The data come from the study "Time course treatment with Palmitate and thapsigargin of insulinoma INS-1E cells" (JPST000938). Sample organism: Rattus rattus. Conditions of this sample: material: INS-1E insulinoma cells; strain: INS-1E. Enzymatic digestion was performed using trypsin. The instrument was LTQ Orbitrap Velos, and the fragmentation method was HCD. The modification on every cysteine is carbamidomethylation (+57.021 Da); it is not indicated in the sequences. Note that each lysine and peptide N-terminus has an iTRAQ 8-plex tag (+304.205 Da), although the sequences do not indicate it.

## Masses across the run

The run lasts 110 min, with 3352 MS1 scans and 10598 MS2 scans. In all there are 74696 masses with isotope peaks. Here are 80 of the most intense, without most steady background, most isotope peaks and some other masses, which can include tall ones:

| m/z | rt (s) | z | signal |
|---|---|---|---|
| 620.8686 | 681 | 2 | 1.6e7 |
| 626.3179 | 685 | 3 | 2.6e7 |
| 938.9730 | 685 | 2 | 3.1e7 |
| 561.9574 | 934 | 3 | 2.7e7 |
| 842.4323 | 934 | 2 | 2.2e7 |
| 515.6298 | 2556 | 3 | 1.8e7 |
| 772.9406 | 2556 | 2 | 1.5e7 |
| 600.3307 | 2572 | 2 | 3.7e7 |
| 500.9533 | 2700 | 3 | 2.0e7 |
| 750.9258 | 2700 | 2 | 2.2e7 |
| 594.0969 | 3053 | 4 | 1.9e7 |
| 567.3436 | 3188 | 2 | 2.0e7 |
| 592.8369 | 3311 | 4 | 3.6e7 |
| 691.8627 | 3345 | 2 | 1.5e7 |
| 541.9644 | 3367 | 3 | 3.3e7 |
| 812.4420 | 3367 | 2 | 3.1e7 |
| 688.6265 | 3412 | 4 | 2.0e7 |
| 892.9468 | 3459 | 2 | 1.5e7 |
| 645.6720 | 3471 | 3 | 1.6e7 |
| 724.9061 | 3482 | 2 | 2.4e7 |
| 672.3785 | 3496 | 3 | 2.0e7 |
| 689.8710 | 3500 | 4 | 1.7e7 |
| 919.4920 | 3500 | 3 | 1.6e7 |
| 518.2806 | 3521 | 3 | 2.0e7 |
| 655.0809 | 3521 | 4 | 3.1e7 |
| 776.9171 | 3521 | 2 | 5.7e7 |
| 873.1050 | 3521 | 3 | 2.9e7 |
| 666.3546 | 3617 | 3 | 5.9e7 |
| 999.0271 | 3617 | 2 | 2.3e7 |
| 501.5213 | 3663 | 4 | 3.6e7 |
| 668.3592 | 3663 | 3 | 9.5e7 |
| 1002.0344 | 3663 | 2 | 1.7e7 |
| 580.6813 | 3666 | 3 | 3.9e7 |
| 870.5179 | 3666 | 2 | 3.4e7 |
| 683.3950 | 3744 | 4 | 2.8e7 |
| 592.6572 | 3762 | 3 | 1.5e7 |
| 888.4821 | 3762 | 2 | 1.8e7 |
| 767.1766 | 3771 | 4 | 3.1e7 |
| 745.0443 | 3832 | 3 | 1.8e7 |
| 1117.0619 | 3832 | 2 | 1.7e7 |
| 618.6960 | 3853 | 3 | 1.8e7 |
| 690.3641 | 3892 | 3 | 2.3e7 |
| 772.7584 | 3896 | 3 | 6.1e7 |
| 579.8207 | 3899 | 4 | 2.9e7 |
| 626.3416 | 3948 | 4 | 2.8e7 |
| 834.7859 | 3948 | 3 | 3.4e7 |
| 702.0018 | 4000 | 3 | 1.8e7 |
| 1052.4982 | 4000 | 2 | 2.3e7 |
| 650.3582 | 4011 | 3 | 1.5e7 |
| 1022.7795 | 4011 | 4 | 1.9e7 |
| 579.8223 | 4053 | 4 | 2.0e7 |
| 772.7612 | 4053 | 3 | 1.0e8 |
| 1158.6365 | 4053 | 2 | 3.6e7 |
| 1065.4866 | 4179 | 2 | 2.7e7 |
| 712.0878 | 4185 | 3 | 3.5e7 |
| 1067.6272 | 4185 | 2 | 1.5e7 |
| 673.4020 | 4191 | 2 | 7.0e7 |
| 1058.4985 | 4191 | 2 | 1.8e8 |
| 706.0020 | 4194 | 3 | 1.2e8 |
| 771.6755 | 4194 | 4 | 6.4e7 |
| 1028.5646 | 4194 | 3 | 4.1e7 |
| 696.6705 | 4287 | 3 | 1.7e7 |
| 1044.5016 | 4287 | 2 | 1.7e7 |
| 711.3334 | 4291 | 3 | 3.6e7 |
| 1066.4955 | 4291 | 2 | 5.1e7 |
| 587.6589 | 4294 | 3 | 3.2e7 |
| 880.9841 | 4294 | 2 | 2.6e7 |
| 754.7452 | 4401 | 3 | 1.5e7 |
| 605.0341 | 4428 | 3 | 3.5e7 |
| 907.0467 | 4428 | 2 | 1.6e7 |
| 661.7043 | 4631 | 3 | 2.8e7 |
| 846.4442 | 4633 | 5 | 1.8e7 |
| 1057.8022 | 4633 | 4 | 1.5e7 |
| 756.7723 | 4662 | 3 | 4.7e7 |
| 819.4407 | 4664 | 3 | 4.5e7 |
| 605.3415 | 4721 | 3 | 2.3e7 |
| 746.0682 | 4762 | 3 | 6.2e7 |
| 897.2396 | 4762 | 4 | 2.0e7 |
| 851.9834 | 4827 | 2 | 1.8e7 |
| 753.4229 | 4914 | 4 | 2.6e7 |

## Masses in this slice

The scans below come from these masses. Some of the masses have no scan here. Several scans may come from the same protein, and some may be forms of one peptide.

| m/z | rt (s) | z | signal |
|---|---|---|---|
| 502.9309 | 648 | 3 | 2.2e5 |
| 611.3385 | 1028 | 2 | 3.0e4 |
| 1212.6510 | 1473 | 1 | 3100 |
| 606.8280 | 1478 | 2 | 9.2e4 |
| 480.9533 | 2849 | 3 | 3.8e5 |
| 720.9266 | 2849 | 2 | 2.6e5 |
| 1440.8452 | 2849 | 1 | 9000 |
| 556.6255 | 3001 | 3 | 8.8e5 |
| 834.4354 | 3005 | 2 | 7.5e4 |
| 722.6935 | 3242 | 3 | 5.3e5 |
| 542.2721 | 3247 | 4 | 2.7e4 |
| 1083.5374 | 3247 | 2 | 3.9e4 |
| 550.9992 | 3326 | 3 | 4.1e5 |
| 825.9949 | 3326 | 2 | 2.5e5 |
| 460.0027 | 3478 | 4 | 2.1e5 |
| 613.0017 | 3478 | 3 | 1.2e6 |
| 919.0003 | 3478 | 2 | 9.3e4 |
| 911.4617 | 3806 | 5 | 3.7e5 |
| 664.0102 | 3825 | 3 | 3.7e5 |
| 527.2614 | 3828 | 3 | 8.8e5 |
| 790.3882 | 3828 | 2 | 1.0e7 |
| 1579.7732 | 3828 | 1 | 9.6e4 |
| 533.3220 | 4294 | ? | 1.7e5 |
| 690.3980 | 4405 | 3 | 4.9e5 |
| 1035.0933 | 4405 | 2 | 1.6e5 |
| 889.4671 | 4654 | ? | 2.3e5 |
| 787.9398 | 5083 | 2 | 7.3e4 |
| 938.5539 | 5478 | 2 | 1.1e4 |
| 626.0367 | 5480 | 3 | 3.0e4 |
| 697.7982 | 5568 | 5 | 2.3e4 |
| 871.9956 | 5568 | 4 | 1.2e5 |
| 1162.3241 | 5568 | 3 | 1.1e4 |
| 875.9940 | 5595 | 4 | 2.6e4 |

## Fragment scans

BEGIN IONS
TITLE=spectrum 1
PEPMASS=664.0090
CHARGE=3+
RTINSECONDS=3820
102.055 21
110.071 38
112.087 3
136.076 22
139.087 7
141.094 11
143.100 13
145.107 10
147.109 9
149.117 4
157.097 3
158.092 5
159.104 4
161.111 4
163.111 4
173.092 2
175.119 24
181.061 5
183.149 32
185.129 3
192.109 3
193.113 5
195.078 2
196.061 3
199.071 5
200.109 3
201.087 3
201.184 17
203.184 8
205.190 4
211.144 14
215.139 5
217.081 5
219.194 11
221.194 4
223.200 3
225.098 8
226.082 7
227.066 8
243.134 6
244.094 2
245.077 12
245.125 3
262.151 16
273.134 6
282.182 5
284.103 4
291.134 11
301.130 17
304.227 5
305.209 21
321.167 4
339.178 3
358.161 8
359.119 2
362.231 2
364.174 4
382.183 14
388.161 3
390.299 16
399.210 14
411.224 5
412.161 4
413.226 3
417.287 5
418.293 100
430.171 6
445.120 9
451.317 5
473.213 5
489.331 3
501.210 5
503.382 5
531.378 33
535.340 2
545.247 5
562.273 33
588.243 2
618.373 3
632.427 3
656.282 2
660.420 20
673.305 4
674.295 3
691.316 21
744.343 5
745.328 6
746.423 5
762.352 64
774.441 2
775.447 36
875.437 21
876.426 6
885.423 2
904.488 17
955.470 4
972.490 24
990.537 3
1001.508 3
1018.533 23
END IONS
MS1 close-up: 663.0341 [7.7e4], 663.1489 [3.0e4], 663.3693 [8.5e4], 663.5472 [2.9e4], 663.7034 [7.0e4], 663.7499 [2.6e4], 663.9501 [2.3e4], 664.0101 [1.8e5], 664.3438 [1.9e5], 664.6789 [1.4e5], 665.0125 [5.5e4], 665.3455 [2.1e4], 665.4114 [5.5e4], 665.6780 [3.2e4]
ID: ILEDENPLAEYHSR
Match confidence: confident, 99%
Also possible: none
Source protein: Thyroid hormone receptor interactor 4 (Trip4, A0ABK0LWZ7, Rattus norvegicus)
Peak annotations: 175.12 -> y1, 262.15 -> y2, 399.21 -> y3, 200.11 -> y3^2, 562.27 -> y4, 691.32 -> y5, 762.35 -> y6, 875.44 -> y7, 972.49 -> y8, 418.29 -> b1, 531.38 -> b2, 660.42 -> b3, 775.45 -> b4, 904.49 -> b5, 1018.53 -> b6, 158.09 -> y1-NH3, 245.13 -> y2-NH3, 382.18 -> y3-NH3, 545.25 -> y4-NH3, 673.31 -> y5-H2O, 674.30 -> y5-NH3, 744.34 -> y6-H2O, 745.33 -> y6-NH3, 955.47 -> y8-NH3, 1001.51 -> b6-NH3, 390.30 -> a1, 503.38 -> a2, 632.43 -> a3, 990.54 -> a6, 173.09 -> AE-CO internal, 183.15 -> PL-CO internal, 185.13 -> LA internal, 201.09 -> AE internal, 211.14 -> PL internal, 215.14 -> LE-CO internal, 217.08 -> ED-CO internal, 225.10 -> HS internal, 226.08 -> EN-H2O internal, 227.07 -> ED-H2O internal, 243.13 -> LE internal, 244.09 -> EN internal, 245.08 -> ED internal, 273.13 -> YH-CO internal, 282.18 -> PLA internal, 301.13 -> YH internal, 358.16 -> LED internal, 359.12 -> DEN internal, 388.16 -> YHS internal, 411.22 -> PLAE internal, 412.16 -> EYH-H2O internal, 430.17 -> EYH internal, 501.21 -> AEYH internal, 102.06 -> Imm-E, 110.07 -> Imm-H, 112.09 -> Imm-R-NH3, 136.08 -> Imm-Y, 305.21 -> cleaved tag, 876.43 -> y7+i

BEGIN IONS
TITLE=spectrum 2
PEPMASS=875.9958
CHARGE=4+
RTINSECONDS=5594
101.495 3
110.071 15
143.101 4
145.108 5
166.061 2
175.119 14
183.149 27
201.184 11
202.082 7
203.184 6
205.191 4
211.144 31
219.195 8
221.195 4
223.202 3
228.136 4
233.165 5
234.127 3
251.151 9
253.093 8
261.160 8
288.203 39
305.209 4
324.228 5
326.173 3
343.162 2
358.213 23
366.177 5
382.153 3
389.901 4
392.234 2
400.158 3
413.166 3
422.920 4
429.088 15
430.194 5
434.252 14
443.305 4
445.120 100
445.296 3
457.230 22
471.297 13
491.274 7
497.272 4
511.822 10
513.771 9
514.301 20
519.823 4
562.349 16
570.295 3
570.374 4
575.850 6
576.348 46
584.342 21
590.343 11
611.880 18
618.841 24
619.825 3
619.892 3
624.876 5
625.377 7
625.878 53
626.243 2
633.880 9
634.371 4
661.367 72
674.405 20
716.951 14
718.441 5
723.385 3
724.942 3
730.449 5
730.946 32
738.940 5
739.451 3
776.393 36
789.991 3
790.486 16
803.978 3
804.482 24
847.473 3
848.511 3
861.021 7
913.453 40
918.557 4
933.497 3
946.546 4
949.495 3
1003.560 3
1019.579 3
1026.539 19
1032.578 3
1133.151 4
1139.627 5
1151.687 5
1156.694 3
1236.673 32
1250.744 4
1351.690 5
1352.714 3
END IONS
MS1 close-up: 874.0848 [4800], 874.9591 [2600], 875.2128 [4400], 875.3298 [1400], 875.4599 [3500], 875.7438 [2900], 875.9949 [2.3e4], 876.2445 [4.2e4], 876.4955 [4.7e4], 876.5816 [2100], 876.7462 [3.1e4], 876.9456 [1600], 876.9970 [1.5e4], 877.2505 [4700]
ID: not identified

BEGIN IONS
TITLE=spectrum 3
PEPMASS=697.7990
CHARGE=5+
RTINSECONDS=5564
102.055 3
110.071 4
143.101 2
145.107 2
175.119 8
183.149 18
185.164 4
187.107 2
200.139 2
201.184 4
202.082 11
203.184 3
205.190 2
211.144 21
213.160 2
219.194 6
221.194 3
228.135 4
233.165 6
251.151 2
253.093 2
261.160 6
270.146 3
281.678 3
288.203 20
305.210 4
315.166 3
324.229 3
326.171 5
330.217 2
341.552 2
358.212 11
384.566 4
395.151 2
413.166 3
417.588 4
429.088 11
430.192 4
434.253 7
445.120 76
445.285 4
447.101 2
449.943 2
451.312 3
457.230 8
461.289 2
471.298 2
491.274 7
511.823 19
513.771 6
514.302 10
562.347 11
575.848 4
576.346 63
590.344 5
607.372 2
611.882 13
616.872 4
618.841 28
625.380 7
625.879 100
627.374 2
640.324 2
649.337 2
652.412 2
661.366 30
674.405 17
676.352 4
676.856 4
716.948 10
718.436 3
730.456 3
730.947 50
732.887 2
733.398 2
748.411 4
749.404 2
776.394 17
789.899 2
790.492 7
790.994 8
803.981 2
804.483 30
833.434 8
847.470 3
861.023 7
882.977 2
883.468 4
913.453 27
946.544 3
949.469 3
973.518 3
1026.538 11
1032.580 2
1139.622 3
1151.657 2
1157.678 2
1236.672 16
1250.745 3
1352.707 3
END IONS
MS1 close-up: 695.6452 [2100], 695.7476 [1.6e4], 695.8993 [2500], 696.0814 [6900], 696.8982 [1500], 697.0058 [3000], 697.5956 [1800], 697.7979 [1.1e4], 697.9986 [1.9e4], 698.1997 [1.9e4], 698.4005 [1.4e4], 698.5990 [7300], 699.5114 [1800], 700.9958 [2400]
ID: EGVKEVPIFLVSNLDPLLHDFPELR
Match confidence: confident, 99%
Also possible: none
Source protein: Immunity-related GTPase family M protein (Irgm, Q6AYC2, Rattus norvegicus)
Peak annotations: 175.12 -> y1, 288.20 -> y2, 514.30 -> y4, 661.37 -> y5, 776.39 -> y6, 913.45 -> y7, 457.23 -> y7^2, 1026.54 -> y8, 513.77 -> y8^2, 1139.62 -> y9, 1236.67 -> y10, 618.84 -> y10^2, 676.35 -> y11^2, 732.89 -> y12^2, 833.43 -> y14^2, 882.98 -> y15^2, 434.25 -> b1, 491.27 -> b2, 590.34 -> b3, 511.82 -> b4^2, 576.35 -> b5^2, 1250.75 -> b6, 625.88 -> b6^2, 674.41 -> b7^2, 730.95 -> b8^2, 804.48 -> b9^2, 861.02 -> b10^2, 616.87 -> b6-H2O^2, 562.35 -> a3, 183.15 -> PI-CO internal, 185.16 -> LV-CO internal, 187.11 -> VS internal, 200.14 -> NL-CO internal, 202.08 -> SN internal, 211.14 -> PI internal, 213.16 -> LV internal, 228.14 -> NL internal, 233.17 -> IF-CO internal, 251.15 -> LH internal, 253.09 -> HD internal, 261.16 -> IF internal, 315.17 -> SNL internal, 324.23 -> PLL internal, 326.17 -> EVP internal, 358.21 -> PIF internal, 430.19 -> SNLD internal, 461.29 -> PLLH internal, 471.30 -> PIFL internal, 718.44 -> GVKE internal, 102.06 -> Imm-E, 110.07 -> Imm-H, 305.21 -> cleaved tag, 676.86 -> y11^2+i, 733.40 -> y12^2+i, 883.47 -> y15^2+i

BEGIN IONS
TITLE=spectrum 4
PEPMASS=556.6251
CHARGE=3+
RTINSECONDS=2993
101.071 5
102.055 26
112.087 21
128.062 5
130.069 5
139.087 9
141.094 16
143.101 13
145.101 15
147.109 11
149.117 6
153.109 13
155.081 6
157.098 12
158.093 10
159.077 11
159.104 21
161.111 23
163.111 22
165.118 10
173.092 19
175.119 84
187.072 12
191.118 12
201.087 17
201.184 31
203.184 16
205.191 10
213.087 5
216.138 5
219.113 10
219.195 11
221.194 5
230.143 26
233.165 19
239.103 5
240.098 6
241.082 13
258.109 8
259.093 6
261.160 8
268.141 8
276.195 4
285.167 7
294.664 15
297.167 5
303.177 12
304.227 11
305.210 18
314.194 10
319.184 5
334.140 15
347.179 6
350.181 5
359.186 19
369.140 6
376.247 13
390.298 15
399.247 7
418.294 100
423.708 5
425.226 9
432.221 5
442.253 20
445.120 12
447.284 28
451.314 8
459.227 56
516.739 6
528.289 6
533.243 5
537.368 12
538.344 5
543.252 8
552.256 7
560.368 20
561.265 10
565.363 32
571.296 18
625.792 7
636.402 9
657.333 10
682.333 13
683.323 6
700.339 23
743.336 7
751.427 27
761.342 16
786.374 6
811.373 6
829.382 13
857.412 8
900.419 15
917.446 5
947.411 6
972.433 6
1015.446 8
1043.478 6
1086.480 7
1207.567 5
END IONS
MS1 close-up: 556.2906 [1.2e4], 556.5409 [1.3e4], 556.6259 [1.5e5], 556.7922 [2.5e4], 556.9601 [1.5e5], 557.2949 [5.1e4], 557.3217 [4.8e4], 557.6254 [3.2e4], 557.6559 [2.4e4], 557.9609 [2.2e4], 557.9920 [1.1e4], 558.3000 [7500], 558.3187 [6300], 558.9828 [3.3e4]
ID: LFADAEEEQRR
Match confidence: confident, 99%
Also possible: none
Source protein: Vesicle-fusing ATPase (Nsf, Q9QUL6, Rattus norvegicus)
Peak annotations: 175.12 -> y1, 230.14 -> y3^2, 294.66 -> y4^2, 359.19 -> y5^2, 423.71 -> y6^2, 917.45 -> y7, 459.23 -> y7^2, 516.74 -> y8^2, 552.26 -> y9^2, 625.79 -> y10^2, 418.29 -> b1, 565.36 -> b2, 636.40 -> b3, 751.43 -> b4, 158.09 -> y1-NH3, 314.19 -> y2-NH3, 442.25 -> y3-NH3, 571.30 -> y4-NH3, 700.34 -> y5-NH3, 350.18 -> y5-H2O^2, 829.38 -> y6-NH3, 900.42 -> y7-NH3, 1015.45 -> y8-NH3, 1086.48 -> y9-NH3, 543.25 -> y9-H2O^2, 390.30 -> a1, 537.37 -> a2, 159.08 -> AD-CO internal, 173.09 -> AE-CO internal, 187.07 -> AD internal, 191.12 -> FA-CO internal, 201.09 -> AE internal, 219.11 -> FA internal, 240.10 -> EQ-H2O internal, 241.08 -> EE-H2O internal, 258.11 -> EQ internal, 259.09 -> EE internal, 285.17 -> QR internal, 334.14 -> FAD internal, 101.07 -> Imm-Q, 102.06 -> Imm-E, 112.09 -> Imm-R-NH3, 305.21 -> cleaved tag

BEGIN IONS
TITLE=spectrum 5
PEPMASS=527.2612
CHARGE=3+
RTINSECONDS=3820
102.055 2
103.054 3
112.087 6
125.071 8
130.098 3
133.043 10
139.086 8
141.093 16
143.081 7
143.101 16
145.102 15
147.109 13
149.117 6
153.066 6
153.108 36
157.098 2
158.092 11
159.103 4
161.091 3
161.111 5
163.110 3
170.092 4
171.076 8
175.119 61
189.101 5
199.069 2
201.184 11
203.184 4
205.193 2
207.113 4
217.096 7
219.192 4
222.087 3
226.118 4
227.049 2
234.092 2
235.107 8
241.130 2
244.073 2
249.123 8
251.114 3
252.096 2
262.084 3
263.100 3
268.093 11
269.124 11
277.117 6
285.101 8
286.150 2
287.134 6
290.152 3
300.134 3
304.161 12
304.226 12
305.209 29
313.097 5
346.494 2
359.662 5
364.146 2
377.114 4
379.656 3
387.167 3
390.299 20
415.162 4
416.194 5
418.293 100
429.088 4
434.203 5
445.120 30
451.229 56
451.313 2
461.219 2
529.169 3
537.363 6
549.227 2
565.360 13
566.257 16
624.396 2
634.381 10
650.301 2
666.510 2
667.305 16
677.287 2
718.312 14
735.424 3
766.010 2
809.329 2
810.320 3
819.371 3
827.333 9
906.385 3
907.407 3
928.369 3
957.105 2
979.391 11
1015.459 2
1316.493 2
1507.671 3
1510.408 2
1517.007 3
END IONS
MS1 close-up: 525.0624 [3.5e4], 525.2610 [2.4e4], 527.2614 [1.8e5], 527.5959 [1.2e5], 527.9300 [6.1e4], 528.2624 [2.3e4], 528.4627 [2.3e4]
ID: IFSTCTDFER
Match confidence: confident, 99%
Also possible: none
Source protein: Auxilin (Dnajc6, A0A8I6AMT9, Rattus norvegicus)
Peak annotations: 175.12 -> y1, 304.16 -> y2, 451.23 -> y3, 226.12 -> y3^2, 566.26 -> y4, 667.31 -> y5, 827.33 -> y6, 418.29 -> b1, 565.36 -> b2, 158.09 -> y1-NH3, 286.15 -> y2-H2O, 287.13 -> y2-NH3, 434.20 -> y3-NH3, 549.23 -> y4-NH3, 809.33 -> y6-H2O, 634.38 -> b3-H2O, 390.30 -> a1, 537.36 -> a2, 624.40 -> a3, 207.11 -> FS-CO internal, 217.10 -> FS-H2O internal, 234.09 -> TC-CO internal, 235.11 -> FS internal, 244.07 -> TC-H2O internal, 249.12 -> FE-CO internal, 262.08 -> TC internal, 263.10 -> DF internal, 277.12 -> FE internal, 364.15 -> TDF internal, 377.11 -> CTD internal, 102.06 -> Imm-E, 112.09 -> Imm-R-NH3, 133.04 -> Imm-C(cam), 305.21 -> cleaved tag

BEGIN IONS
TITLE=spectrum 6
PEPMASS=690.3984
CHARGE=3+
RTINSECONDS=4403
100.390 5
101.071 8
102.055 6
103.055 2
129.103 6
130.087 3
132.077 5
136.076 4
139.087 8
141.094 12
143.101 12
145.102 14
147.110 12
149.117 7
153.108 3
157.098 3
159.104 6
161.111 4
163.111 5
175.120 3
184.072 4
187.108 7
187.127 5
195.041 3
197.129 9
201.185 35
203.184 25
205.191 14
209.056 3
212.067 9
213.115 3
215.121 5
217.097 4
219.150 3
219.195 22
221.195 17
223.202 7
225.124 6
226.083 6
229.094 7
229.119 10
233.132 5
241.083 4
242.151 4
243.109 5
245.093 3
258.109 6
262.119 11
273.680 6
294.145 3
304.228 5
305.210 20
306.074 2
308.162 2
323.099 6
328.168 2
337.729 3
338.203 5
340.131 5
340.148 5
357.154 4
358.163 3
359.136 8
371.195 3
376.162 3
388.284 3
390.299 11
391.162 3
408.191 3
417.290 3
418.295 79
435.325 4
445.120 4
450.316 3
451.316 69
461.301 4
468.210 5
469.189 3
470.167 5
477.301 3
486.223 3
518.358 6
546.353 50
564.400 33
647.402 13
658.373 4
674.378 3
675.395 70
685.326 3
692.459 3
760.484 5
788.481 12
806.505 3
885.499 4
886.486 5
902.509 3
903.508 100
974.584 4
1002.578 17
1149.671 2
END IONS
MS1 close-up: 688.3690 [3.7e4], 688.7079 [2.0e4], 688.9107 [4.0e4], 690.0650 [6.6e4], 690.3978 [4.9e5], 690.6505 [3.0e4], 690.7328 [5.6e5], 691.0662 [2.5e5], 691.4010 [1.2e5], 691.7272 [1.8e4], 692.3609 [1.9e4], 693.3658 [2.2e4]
ID: LQEIDVFNNQLK
Match confidence: confident, 99%
Also possible: none
Source protein: Intersectin-1 (Itsn1, Q9WVE9, Rattus norvegicus)
Peak annotations: 451.32 -> y1, 564.40 -> y2, 692.46 -> y3, 806.51 -> y4, 418.30 -> b1, 546.35 -> b2, 675.40 -> b3, 788.48 -> b4, 903.51 -> b5, 1002.58 -> b6, 658.37 -> b3-NH3, 885.50 -> b5-H2O, 886.49 -> b5-NH3, 390.30 -> a1, 518.36 -> a2, 647.40 -> a3, 760.48 -> a4, 974.58 -> a6, 229.09 -> NN internal, 229.12 -> ID internal, 242.15 -> QL internal, 243.11 -> NQ internal, 258.11 -> QE internal, 262.12 -> FN internal, 340.15 -> EID-H2O internal, 357.15 -> NNQ internal, 358.16 -> EID internal, 371.20 -> QEI internal, 376.16 -> FNN internal, 486.22 -> QEID internal, 101.07 -> Imm-Q, 102.06 -> Imm-E, 305.21 -> cleaved tag

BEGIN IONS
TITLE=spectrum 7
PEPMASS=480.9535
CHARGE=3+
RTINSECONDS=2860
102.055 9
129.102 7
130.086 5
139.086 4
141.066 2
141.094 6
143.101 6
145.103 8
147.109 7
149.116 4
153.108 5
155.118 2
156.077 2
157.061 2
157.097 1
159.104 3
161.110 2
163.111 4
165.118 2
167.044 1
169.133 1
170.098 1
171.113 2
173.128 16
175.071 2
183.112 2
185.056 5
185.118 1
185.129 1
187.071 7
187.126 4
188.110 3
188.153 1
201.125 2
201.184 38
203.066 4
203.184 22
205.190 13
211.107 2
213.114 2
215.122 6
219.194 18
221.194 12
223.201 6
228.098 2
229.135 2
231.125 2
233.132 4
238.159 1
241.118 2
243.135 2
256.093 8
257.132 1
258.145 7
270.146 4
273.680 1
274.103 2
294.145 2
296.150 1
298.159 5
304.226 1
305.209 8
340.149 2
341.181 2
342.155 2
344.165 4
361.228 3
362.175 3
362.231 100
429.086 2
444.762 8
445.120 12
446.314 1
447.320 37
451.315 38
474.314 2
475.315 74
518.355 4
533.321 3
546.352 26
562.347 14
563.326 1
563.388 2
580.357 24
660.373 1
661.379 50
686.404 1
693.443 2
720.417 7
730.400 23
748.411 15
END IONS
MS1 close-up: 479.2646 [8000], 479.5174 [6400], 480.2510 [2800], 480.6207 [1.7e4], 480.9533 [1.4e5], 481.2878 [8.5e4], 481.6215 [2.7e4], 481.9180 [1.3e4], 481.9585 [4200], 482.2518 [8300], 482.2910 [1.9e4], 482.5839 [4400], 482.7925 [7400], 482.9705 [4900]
ID: GIADSLEK
Match confidence: confident, 99%
Also possible: none
Source protein: Spectrin repeat containing nuclear envelope protein 1 (Syne1, A0ABK0LEP2, Rattus norvegicus)
Peak annotations: 451.32 -> y1, 580.36 -> y2, 693.44 -> y3, 362.23 -> b1, 475.32 -> b2, 546.35 -> b3, 661.38 -> b4, 748.41 -> b5, 562.35 -> y2-H2O, 563.33 -> y2-NH3, 730.40 -> b5-H2O, 447.32 -> a2, 518.36 -> a3, 720.42 -> a5, 173.13 -> SL-CO internal, 175.07 -> DS-CO internal, 183.11 -> SL-H2O internal, 185.06 -> DS-H2O internal, 185.13 -> IA internal, 187.07 -> AD internal, 201.13 -> SL internal, 203.07 -> DS internal, 243.14 -> LE internal, 256.09 -> ADS-H2O internal, 274.10 -> ADS internal, 102.06 -> Imm-E, 305.21 -> cleaved tag

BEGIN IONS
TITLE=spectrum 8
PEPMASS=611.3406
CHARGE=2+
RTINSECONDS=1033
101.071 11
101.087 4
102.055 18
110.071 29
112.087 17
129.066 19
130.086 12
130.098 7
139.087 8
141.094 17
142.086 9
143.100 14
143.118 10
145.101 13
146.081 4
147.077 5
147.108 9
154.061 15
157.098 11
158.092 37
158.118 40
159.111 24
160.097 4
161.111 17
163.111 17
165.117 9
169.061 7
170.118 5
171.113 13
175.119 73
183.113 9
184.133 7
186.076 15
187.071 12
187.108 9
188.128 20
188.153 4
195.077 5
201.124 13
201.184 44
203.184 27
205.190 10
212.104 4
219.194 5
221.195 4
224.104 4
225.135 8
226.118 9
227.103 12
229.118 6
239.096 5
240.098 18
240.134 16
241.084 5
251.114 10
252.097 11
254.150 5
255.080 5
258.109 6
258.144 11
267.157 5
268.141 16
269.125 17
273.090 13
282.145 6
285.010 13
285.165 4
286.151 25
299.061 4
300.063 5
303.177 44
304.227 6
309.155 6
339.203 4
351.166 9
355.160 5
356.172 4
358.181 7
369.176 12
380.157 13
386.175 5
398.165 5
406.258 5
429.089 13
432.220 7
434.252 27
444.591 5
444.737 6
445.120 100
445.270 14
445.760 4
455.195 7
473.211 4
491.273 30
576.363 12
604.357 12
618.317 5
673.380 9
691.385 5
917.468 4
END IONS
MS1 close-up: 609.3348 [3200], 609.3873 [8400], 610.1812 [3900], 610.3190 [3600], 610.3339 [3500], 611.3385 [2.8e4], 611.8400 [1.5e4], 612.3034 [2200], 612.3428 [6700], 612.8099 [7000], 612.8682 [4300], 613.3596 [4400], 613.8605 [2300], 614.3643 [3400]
ID: EGLSVEQR
Match confidence: confident, 99%
Also possible: none
Source protein: Alpha-ketoglutarate-dependent dioxygenase FTO (Fto, Q2A121, Rattus norvegicus)
Peak annotations: 175.12 -> y1, 303.18 -> y2, 432.22 -> y3, 618.32 -> y5, 434.25 -> b1, 491.27 -> b2, 604.36 -> b3, 691.39 -> b4, 158.09 -> y1-NH3, 285.17 -> y2-H2O, 286.15 -> y2-NH3, 673.38 -> b4-H2O, 406.26 -> a1, 576.36 -> a3, 240.13 -> GLS-H2O internal, 258.14 -> GLS internal, 101.07 -> Imm-Q, 102.06 -> Imm-E, 112.09 -> Imm-R-NH3

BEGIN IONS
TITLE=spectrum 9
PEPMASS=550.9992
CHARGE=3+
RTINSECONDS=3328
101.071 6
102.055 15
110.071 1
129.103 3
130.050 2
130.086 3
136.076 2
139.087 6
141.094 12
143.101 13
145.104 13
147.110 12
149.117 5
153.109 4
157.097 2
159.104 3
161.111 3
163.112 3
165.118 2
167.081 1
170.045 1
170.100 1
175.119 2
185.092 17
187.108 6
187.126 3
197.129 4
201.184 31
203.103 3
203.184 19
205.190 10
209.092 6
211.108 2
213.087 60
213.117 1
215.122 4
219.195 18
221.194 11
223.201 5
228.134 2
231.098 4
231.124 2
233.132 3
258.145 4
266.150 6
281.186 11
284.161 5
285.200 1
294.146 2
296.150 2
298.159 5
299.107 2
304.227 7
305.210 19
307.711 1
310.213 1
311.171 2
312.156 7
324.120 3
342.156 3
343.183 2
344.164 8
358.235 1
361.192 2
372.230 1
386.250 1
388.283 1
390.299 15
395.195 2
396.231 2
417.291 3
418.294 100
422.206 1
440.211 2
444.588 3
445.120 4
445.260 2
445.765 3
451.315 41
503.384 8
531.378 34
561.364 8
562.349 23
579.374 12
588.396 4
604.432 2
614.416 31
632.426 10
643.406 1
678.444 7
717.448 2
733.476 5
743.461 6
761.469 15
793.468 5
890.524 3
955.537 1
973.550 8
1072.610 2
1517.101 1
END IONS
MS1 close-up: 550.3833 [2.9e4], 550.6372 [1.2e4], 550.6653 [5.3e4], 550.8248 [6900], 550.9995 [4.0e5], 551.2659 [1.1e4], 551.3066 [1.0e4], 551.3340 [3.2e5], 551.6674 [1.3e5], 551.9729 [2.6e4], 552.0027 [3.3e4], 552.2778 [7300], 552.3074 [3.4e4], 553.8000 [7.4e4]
ID: LLTEPDVQK
Match confidence: confident, 99%
Also possible: none
Source protein: Neurobeachin-like 2 (Nbeal2, A0A8I6A0G8, Rattus norvegicus)
Peak annotations: 451.32 -> y1, 579.37 -> y2, 678.44 -> y3, 793.47 -> y4, 890.52 -> y5, 445.77 -> y5^2, 418.29 -> b1, 531.38 -> b2, 632.43 -> b3, 761.47 -> b4, 973.55 -> b6, 1072.61 -> b7, 561.36 -> y2-H2O, 562.35 -> y2-NH3, 614.42 -> b3-H2O, 743.46 -> b4-H2O, 955.54 -> b6-H2O, 390.30 -> a1, 503.38 -> a2, 604.43 -> a3, 733.48 -> a4, 185.09 -> PD-CO internal, 203.10 -> TE-CO internal, 213.09 -> PD internal, 228.13 -> VQ internal, 231.10 -> TE internal, 312.16 -> PDV internal, 440.21 -> PDVQ internal, 101.07 -> Imm-Q, 102.06 -> Imm-E, 305.21 -> cleaved tag

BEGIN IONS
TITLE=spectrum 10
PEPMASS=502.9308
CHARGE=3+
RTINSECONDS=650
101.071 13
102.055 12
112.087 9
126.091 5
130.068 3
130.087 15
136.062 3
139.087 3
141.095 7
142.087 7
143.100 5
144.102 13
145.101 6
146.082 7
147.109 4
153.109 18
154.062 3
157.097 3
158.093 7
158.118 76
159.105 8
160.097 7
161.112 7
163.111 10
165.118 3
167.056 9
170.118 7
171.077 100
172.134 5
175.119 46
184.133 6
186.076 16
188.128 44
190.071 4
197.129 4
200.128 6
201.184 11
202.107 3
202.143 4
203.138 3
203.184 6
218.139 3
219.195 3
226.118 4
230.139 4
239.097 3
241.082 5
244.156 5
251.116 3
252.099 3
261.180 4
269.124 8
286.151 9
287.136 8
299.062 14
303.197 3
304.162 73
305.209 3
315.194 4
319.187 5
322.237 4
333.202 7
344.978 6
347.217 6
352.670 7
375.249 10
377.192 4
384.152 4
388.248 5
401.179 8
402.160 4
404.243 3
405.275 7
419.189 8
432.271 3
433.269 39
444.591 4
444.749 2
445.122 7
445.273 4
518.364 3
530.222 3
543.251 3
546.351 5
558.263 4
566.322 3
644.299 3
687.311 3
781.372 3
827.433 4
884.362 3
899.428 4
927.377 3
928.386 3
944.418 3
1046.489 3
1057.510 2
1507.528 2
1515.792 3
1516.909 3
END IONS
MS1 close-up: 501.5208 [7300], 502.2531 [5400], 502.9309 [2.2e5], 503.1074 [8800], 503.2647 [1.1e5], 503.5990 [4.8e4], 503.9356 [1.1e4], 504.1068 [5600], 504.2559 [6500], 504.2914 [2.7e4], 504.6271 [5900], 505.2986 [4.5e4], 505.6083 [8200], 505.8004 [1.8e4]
ID: QIQEERDER
Match confidence: confident, 99%
Also possible: none
Source protein: U2 snRNP-associated SURP motif-containing protein (U2surp, A0A8I5ZXP5, Rattus norvegicus)
Peak annotations: 175.12 -> y1, 304.16 -> y2, 419.19 -> y3, 352.67 -> y5^2, 433.27 -> b1, 546.35 -> b2, 158.09 -> y1-NH3, 286.15 -> y2-H2O, 287.14 -> y2-NH3, 401.18 -> y3-H2O, 402.16 -> y3-NH3, 558.26 -> y4-NH3, 687.31 -> y5-NH3, 405.28 -> a1, 518.36 -> a2, 530.22 -> EERD internal, 543.25 -> QEER internal, 101.07 -> Imm-Q, 102.06 -> Imm-E, 112.09 -> Imm-R-NH3, 305.21 -> cleaved tag

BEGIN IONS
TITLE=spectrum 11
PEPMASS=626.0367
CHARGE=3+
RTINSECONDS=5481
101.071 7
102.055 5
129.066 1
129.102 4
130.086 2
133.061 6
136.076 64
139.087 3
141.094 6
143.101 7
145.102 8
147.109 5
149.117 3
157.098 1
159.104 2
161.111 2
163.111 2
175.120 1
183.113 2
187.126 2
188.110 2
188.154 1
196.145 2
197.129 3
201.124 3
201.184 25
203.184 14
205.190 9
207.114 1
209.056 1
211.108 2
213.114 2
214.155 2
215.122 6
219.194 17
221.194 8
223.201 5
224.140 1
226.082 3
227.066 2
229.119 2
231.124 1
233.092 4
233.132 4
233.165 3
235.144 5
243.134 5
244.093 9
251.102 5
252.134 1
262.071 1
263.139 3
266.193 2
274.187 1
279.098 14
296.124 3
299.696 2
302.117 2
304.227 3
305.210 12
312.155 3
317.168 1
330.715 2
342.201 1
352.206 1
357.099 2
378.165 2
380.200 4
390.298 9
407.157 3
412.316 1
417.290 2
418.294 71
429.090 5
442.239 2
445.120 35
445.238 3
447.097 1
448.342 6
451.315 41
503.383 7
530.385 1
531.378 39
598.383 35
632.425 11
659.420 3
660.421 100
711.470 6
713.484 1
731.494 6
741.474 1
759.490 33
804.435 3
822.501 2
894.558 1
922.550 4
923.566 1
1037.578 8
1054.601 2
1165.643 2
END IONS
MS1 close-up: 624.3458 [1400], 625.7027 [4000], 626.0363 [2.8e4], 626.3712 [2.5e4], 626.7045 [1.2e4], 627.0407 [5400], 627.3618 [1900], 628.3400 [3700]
ID: LLEVYDQLFK
Match confidence: confident, 99%
Also possible: none
Source protein: Nuclear pore complex protein Nup155 (Nup155, P37199, Rattus norvegicus)
Peak annotations: 451.32 -> y1, 598.38 -> y2, 299.70 -> y2^2, 711.47 -> y3, 418.29 -> b1, 531.38 -> b2, 660.42 -> b3, 759.49 -> b4, 922.55 -> b5, 1037.58 -> b6, 1165.64 -> b7, 822.50 -> y4-NH3, 741.47 -> b4-H2O, 390.30 -> a1, 503.38 -> a2, 632.43 -> a3, 731.49 -> a4, 894.56 -> a5, 201.12 -> EV-CO internal, 211.11 -> EV-H2O internal, 229.12 -> EV internal, 235.14 -> VY-CO internal, 243.13 -> LE internal, 244.09 -> DQ internal, 251.10 -> YD-CO internal, 263.14 -> VY internal, 279.10 -> YD internal, 342.20 -> LEV internal, 378.17 -> VYD internal, 407.16 -> YDQ internal, 101.07 -> Imm-Q, 102.06 -> Imm-E, 136.08 -> Imm-Y, 305.21 -> cleaved tag, 923.57 -> b5+i

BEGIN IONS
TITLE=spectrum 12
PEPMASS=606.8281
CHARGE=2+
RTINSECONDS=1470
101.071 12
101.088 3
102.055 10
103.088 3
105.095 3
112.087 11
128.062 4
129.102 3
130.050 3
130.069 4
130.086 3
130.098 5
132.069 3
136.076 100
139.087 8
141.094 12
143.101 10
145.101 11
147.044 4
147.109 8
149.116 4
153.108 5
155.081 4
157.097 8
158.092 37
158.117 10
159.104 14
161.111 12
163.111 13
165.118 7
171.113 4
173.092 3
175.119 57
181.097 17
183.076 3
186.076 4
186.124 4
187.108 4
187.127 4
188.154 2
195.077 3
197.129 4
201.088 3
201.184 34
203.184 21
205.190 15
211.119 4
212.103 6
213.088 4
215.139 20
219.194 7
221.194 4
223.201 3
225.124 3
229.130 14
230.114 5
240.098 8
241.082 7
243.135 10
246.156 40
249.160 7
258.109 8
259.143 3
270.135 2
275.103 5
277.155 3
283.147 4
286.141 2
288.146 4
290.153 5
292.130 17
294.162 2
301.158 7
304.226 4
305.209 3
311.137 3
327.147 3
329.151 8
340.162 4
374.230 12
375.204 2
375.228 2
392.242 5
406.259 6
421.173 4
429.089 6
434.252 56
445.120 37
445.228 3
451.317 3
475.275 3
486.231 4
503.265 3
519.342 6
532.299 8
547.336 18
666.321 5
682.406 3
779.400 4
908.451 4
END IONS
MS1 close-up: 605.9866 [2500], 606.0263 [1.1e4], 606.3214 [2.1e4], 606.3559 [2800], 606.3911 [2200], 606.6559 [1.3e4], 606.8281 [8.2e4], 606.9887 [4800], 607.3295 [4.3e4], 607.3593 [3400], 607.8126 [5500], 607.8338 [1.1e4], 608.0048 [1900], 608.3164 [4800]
ID: ELYQEAR
Match confidence: confident, 99%
Also possible: none
Source protein: Metaxin-1 (Mtx1, A0A0G2JU49, Rattus norvegicus)
Peak annotations: 175.12 -> y1, 246.16 -> y2, 375.20 -> y3, 503.27 -> y4, 666.32 -> y5, 779.40 -> y6, 434.25 -> b1, 547.34 -> b2, 158.09 -> y1-NH3, 229.13 -> y2-NH3, 486.23 -> y4-NH3, 243.14 -> y4-H2O^2, 406.26 -> a1, 519.34 -> a2, 682.41 -> a3, 311.14 -> QEA-H2O internal, 329.15 -> QEA internal, 421.17 -> YQE internal, 101.07 -> Imm-Q, 102.06 -> Imm-E, 112.09 -> Imm-R-NH3, 136.08 -> Imm-Y, 305.21 -> cleaved tag

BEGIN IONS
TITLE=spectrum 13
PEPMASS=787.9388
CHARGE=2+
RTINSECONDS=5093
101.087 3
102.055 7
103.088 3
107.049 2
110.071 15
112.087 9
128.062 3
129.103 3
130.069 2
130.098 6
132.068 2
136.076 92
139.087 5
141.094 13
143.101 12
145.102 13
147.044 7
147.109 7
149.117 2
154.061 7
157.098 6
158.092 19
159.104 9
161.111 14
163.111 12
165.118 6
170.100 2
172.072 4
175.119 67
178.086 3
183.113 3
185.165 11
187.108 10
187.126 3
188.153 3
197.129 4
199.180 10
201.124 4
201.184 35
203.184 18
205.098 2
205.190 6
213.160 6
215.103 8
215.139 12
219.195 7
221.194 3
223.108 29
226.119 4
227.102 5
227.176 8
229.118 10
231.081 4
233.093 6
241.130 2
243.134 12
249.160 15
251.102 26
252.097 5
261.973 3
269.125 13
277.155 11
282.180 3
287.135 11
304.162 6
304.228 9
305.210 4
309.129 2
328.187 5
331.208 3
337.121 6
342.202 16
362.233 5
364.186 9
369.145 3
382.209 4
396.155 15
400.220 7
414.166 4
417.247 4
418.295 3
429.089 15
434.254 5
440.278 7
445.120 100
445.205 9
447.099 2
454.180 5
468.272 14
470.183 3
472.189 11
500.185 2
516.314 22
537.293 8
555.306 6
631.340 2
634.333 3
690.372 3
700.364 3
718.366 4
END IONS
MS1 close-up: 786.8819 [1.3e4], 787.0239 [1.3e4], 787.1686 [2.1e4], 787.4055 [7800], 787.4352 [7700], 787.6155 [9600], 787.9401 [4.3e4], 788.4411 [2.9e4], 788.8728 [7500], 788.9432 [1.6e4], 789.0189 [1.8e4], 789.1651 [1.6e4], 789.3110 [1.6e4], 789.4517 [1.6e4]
ID: YSYLLDVLER
Match confidence: confident, 99%
Also possible: none
Source protein: Fibroblast growth factor receptor 4 (Fgfr4, Q498D6, Rattus norvegicus)
Peak annotations: 175.12 -> y1, 304.16 -> y2, 417.25 -> y3, 516.31 -> y4, 631.34 -> y5, 468.27 -> b1, 555.31 -> b2, 718.37 -> b3, 158.09 -> y1-NH3, 287.14 -> y2-NH3, 400.22 -> y3-NH3, 537.29 -> b2-H2O, 700.36 -> b3-H2O, 440.28 -> a1, 690.37 -> a3, 328.19 -> LDV internal, 342.20 -> LLD internal, 364.19 -> SYL internal, 102.06 -> Imm-E, 112.09 -> Imm-R-NH3, 136.08 -> Imm-Y, 305.21 -> cleaved tag

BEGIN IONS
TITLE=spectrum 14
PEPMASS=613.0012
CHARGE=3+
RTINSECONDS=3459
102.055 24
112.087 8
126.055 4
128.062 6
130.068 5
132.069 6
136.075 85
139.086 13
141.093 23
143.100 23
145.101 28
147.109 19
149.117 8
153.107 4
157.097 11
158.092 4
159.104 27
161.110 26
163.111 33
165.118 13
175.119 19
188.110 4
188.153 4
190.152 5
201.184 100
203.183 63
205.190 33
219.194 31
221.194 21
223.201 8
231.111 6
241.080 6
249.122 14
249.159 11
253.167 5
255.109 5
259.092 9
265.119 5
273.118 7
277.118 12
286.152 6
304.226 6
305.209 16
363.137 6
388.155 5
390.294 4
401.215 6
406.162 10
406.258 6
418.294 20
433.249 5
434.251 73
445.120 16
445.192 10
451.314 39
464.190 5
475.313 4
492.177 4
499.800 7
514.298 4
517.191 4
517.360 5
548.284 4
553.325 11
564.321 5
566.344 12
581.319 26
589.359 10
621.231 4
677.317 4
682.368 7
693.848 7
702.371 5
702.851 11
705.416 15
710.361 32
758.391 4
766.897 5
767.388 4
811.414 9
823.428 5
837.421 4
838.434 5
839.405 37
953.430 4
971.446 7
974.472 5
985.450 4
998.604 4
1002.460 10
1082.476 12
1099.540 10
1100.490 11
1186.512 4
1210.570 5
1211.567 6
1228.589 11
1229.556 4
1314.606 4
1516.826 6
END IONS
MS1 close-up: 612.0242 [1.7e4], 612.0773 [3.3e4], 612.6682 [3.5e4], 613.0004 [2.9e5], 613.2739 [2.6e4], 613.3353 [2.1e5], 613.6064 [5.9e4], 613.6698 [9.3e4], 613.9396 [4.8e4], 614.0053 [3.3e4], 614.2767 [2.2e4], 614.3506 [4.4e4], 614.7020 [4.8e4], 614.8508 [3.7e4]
ID: EFEEYIRDK
Match confidence: confident, 99%
Also possible: none
Source protein: Transcription elongation regulator 1 (Tcerg1, A0A0G2K504, Rattus norvegicus)
Peak annotations: 451.31 -> y1, 566.34 -> y2, 998.60 -> y5, 499.80 -> y5^2, 564.32 -> y6^2, 702.37 -> y8^2, 434.25 -> b1, 581.32 -> b2, 710.36 -> b3, 839.41 -> b4, 1002.46 -> b5, 693.85 -> b8^2, 705.42 -> y3-NH3, 406.26 -> a1, 553.33 -> a2, 682.37 -> a3, 811.41 -> a4, 974.47 -> a5, 406.16 -> FEE internal, 433.25 -> YIR internal, 548.28 -> YIRD internal, 102.06 -> Imm-E, 112.09 -> Imm-R-NH3, 136.08 -> Imm-Y, 305.21 -> cleaved tag

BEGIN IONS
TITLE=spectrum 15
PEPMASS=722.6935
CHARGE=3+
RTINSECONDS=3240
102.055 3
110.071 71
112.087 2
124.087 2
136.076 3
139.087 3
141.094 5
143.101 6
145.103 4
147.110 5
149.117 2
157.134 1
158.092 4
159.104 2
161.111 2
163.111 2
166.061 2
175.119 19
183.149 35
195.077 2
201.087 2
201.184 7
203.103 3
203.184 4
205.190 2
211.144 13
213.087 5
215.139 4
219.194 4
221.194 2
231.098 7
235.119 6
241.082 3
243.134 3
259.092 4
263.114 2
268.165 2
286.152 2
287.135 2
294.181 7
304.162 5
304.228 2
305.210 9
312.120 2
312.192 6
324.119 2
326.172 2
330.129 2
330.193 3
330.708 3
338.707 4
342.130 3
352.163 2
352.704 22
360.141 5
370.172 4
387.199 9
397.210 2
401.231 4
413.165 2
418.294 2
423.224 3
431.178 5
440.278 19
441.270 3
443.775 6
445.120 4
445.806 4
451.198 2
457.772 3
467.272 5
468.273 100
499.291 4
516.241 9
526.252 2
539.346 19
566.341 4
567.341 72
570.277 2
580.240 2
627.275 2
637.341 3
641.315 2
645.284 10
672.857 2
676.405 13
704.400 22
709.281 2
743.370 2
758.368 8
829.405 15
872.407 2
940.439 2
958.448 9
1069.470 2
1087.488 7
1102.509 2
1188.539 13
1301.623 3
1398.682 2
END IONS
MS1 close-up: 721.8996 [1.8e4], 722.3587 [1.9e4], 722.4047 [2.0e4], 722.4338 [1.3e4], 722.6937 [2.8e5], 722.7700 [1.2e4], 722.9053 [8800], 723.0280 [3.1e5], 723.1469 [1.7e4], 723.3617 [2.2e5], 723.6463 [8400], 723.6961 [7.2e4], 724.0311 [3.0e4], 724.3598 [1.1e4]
ID: YVHPLTEEAIEEM(ox)ER
Match confidence: confident, 99%
Also possible: none
Source protein: Ferrochelatase (Fech, A0A8I6GEM4, Rattus norvegicus)
Peak annotations: 175.12 -> y1, 304.16 -> y2, 451.20 -> y3, 580.24 -> y4, 709.28 -> y5, 468.27 -> b1, 567.34 -> b2, 704.40 -> b3, 352.70 -> b3^2, 401.23 -> b4^2, 457.77 -> b5^2, 637.34 -> b8^2, 672.86 -> b9^2, 158.09 -> y1-NH3, 286.15 -> y2-H2O, 287.14 -> y2-NH3, 387.20 -> y3-CH4SO, 516.24 -> y4-CH4SO, 645.28 -> y5-CH4SO, 758.37 -> y6-CH4SO, 829.41 -> y7-CH4SO, 958.45 -> y8-CH4SO, 1087.49 -> y9-CH4SO, 1188.54 -> y10-CH4SO, 1301.62 -> y11-CH4SO, 1398.68 -> y12-CH4SO, 499.29 -> b6-H2O^2, 440.28 -> a1, 539.35 -> a2, 676.41 -> a3, 183.15 -> PL-CO internal, 201.09 -> EA internal, 203.10 -> TE-CO internal, 211.14 -> PL internal, 213.09 -> TE-H2O internal, 215.14 -> LT internal, 231.10 -> TE internal, 235.12 -> HP internal, 241.08 -> EE-H2O internal, 243.13 -> IE internal, 259.09 -> EE internal, 294.18 -> PLT-H2O internal, 312.12 -> EEA-H2O internal, 312.19 -> PLT internal, 330.13 -> EEA internal, 342.13 -> TEE-H2O internal, 360.14 -> TEE internal, 431.18 -> TEEA internal, 570.28 -> PLTEE internal, 641.32 -> PLTEEA internal, 102.06 -> Imm-E, 110.07 -> Imm-H, 112.09 -> Imm-R-NH3, 136.08 -> Imm-Y, 305.21 -> cleaved tag

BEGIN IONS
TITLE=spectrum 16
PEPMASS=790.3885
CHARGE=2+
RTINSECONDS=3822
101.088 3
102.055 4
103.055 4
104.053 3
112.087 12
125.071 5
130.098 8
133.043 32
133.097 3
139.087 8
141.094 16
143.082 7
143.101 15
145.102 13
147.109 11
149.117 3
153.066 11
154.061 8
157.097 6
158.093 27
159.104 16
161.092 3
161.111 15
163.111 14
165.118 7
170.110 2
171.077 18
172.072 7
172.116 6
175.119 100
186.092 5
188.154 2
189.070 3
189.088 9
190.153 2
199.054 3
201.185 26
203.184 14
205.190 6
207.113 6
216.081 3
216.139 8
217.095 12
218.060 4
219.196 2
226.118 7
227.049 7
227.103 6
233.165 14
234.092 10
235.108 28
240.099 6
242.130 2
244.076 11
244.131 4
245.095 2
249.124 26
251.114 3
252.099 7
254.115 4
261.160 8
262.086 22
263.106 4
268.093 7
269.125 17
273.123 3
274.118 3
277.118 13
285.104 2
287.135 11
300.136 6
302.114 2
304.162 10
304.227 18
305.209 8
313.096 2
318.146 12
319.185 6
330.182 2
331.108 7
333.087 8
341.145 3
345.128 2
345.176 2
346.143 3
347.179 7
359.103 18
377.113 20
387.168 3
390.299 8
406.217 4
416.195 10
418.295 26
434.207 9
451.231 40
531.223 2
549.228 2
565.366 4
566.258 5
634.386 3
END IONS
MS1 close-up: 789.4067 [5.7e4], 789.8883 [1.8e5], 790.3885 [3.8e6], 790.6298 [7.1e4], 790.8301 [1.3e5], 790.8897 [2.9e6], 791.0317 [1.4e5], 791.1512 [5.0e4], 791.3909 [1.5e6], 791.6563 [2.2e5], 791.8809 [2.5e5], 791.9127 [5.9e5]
Same neutral mass as scan 5, in a different charge state and at about the same time. Shared peaks include scan 5's b1, b2, y1, y2, y3 and y4.
ID: IFSTCTDFER
Match confidence: confident, 99%
Also possible: none
Source protein: Auxilin (Dnajc6, A0A8I6AMT9, Rattus norvegicus)
Peak annotations: 175.12 -> y1, 304.16 -> y2, 451.23 -> y3, 566.26 -> y4, 418.30 -> b1, 565.37 -> b2, 158.09 -> y1-NH3, 287.14 -> y2-NH3, 434.21 -> y3-NH3, 549.23 -> y4-NH3, 634.39 -> b3-H2O, 390.30 -> a1, 359.10 -> CTD-H2O internal, 377.11 -> CTD internal, 102.06 -> Imm-E, 112.09 -> Imm-R-NH3, 133.04 -> Imm-C(cam), 305.21 -> cleaved tag

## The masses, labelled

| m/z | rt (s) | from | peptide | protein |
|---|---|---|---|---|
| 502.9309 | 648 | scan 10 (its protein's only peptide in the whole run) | QIQEERDER | U2surp (rests on one peptide) |
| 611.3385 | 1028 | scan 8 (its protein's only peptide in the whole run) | EGLSVEQR | Fto (rests on one peptide) |
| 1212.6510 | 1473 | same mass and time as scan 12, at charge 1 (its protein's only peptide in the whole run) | ELYQEAR | Mtx1 (rests on one peptide) |
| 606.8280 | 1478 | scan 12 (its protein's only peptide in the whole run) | ELYQEAR | Mtx1 (rests on one peptide) |
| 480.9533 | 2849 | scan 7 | GIADSLEK | Syne1 |
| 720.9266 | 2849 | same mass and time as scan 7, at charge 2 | GIADSLEK | Syne1 |
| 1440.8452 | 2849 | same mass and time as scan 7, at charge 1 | GIADSLEK | Syne1 |
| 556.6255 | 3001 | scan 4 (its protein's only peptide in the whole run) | LFADAEEEQRR | Nsf (rests on one peptide) |
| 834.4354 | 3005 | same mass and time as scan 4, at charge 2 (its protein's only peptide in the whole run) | LFADAEEEQRR | Nsf (rests on one peptide) |
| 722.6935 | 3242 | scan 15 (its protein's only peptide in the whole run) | YVHPLTEEAIEEM(ox)ER | Fech (rests on one peptide) |
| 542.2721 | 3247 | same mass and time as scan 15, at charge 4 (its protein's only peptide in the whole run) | YVHPLTEEAIEEM(ox)ER | Fech (rests on one peptide) |
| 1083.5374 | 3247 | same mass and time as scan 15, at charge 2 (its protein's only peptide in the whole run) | YVHPLTEEAIEEM(ox)ER | Fech (rests on one peptide) |
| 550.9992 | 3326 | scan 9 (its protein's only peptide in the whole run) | LLTEPDVQK | Nbeal2 (rests on one peptide) |
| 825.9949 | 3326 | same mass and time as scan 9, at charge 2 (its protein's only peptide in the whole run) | LLTEPDVQK | Nbeal2 (rests on one peptide) |
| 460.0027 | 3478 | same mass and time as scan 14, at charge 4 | EFEEYIRDK | Tcerg1 |
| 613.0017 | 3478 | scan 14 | EFEEYIRDK | Tcerg1 |
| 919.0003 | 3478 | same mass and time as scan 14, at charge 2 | EFEEYIRDK | Tcerg1 |
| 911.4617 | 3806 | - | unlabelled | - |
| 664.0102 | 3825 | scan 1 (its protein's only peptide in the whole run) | ILEDENPLAEYHSR | Trip4 (rests on one peptide) |
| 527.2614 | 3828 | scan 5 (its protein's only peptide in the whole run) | IFSTCTDFER | Dnajc6 (rests on one peptide) |
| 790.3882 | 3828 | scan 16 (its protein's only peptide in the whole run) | IFSTCTDFER | Dnajc6 (rests on one peptide) |
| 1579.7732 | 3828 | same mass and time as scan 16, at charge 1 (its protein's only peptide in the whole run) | IFSTCTDFER | Dnajc6 (rests on one peptide) |
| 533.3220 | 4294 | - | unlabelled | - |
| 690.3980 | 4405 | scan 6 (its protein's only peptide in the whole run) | LQEIDVFNNQLK | Itsn1 (rests on one peptide) |
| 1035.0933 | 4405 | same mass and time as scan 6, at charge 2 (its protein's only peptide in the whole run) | LQEIDVFNNQLK | Itsn1 (rests on one peptide) |
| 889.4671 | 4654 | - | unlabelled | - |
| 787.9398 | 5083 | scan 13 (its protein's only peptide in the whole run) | YSYLLDVLER | Fgfr4 (rests on one peptide) |
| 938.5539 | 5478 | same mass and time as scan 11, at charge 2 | LLEVYDQLFK | Nup155 |
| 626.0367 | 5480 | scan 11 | LLEVYDQLFK | Nup155 |
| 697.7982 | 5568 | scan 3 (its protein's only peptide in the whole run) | EGVKEVPIFLVSNLDPLLHDFPELR | Irgm (rests on one peptide) |
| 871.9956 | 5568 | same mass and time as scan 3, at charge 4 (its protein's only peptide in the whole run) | EGVKEVPIFLVSNLDPLLHDFPELR | Irgm (rests on one peptide) |
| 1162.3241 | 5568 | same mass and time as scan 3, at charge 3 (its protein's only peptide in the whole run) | EGVKEVPIFLVSNLDPLLHDFPELR | Irgm (rests on one peptide) |
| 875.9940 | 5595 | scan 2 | unlabelled | - |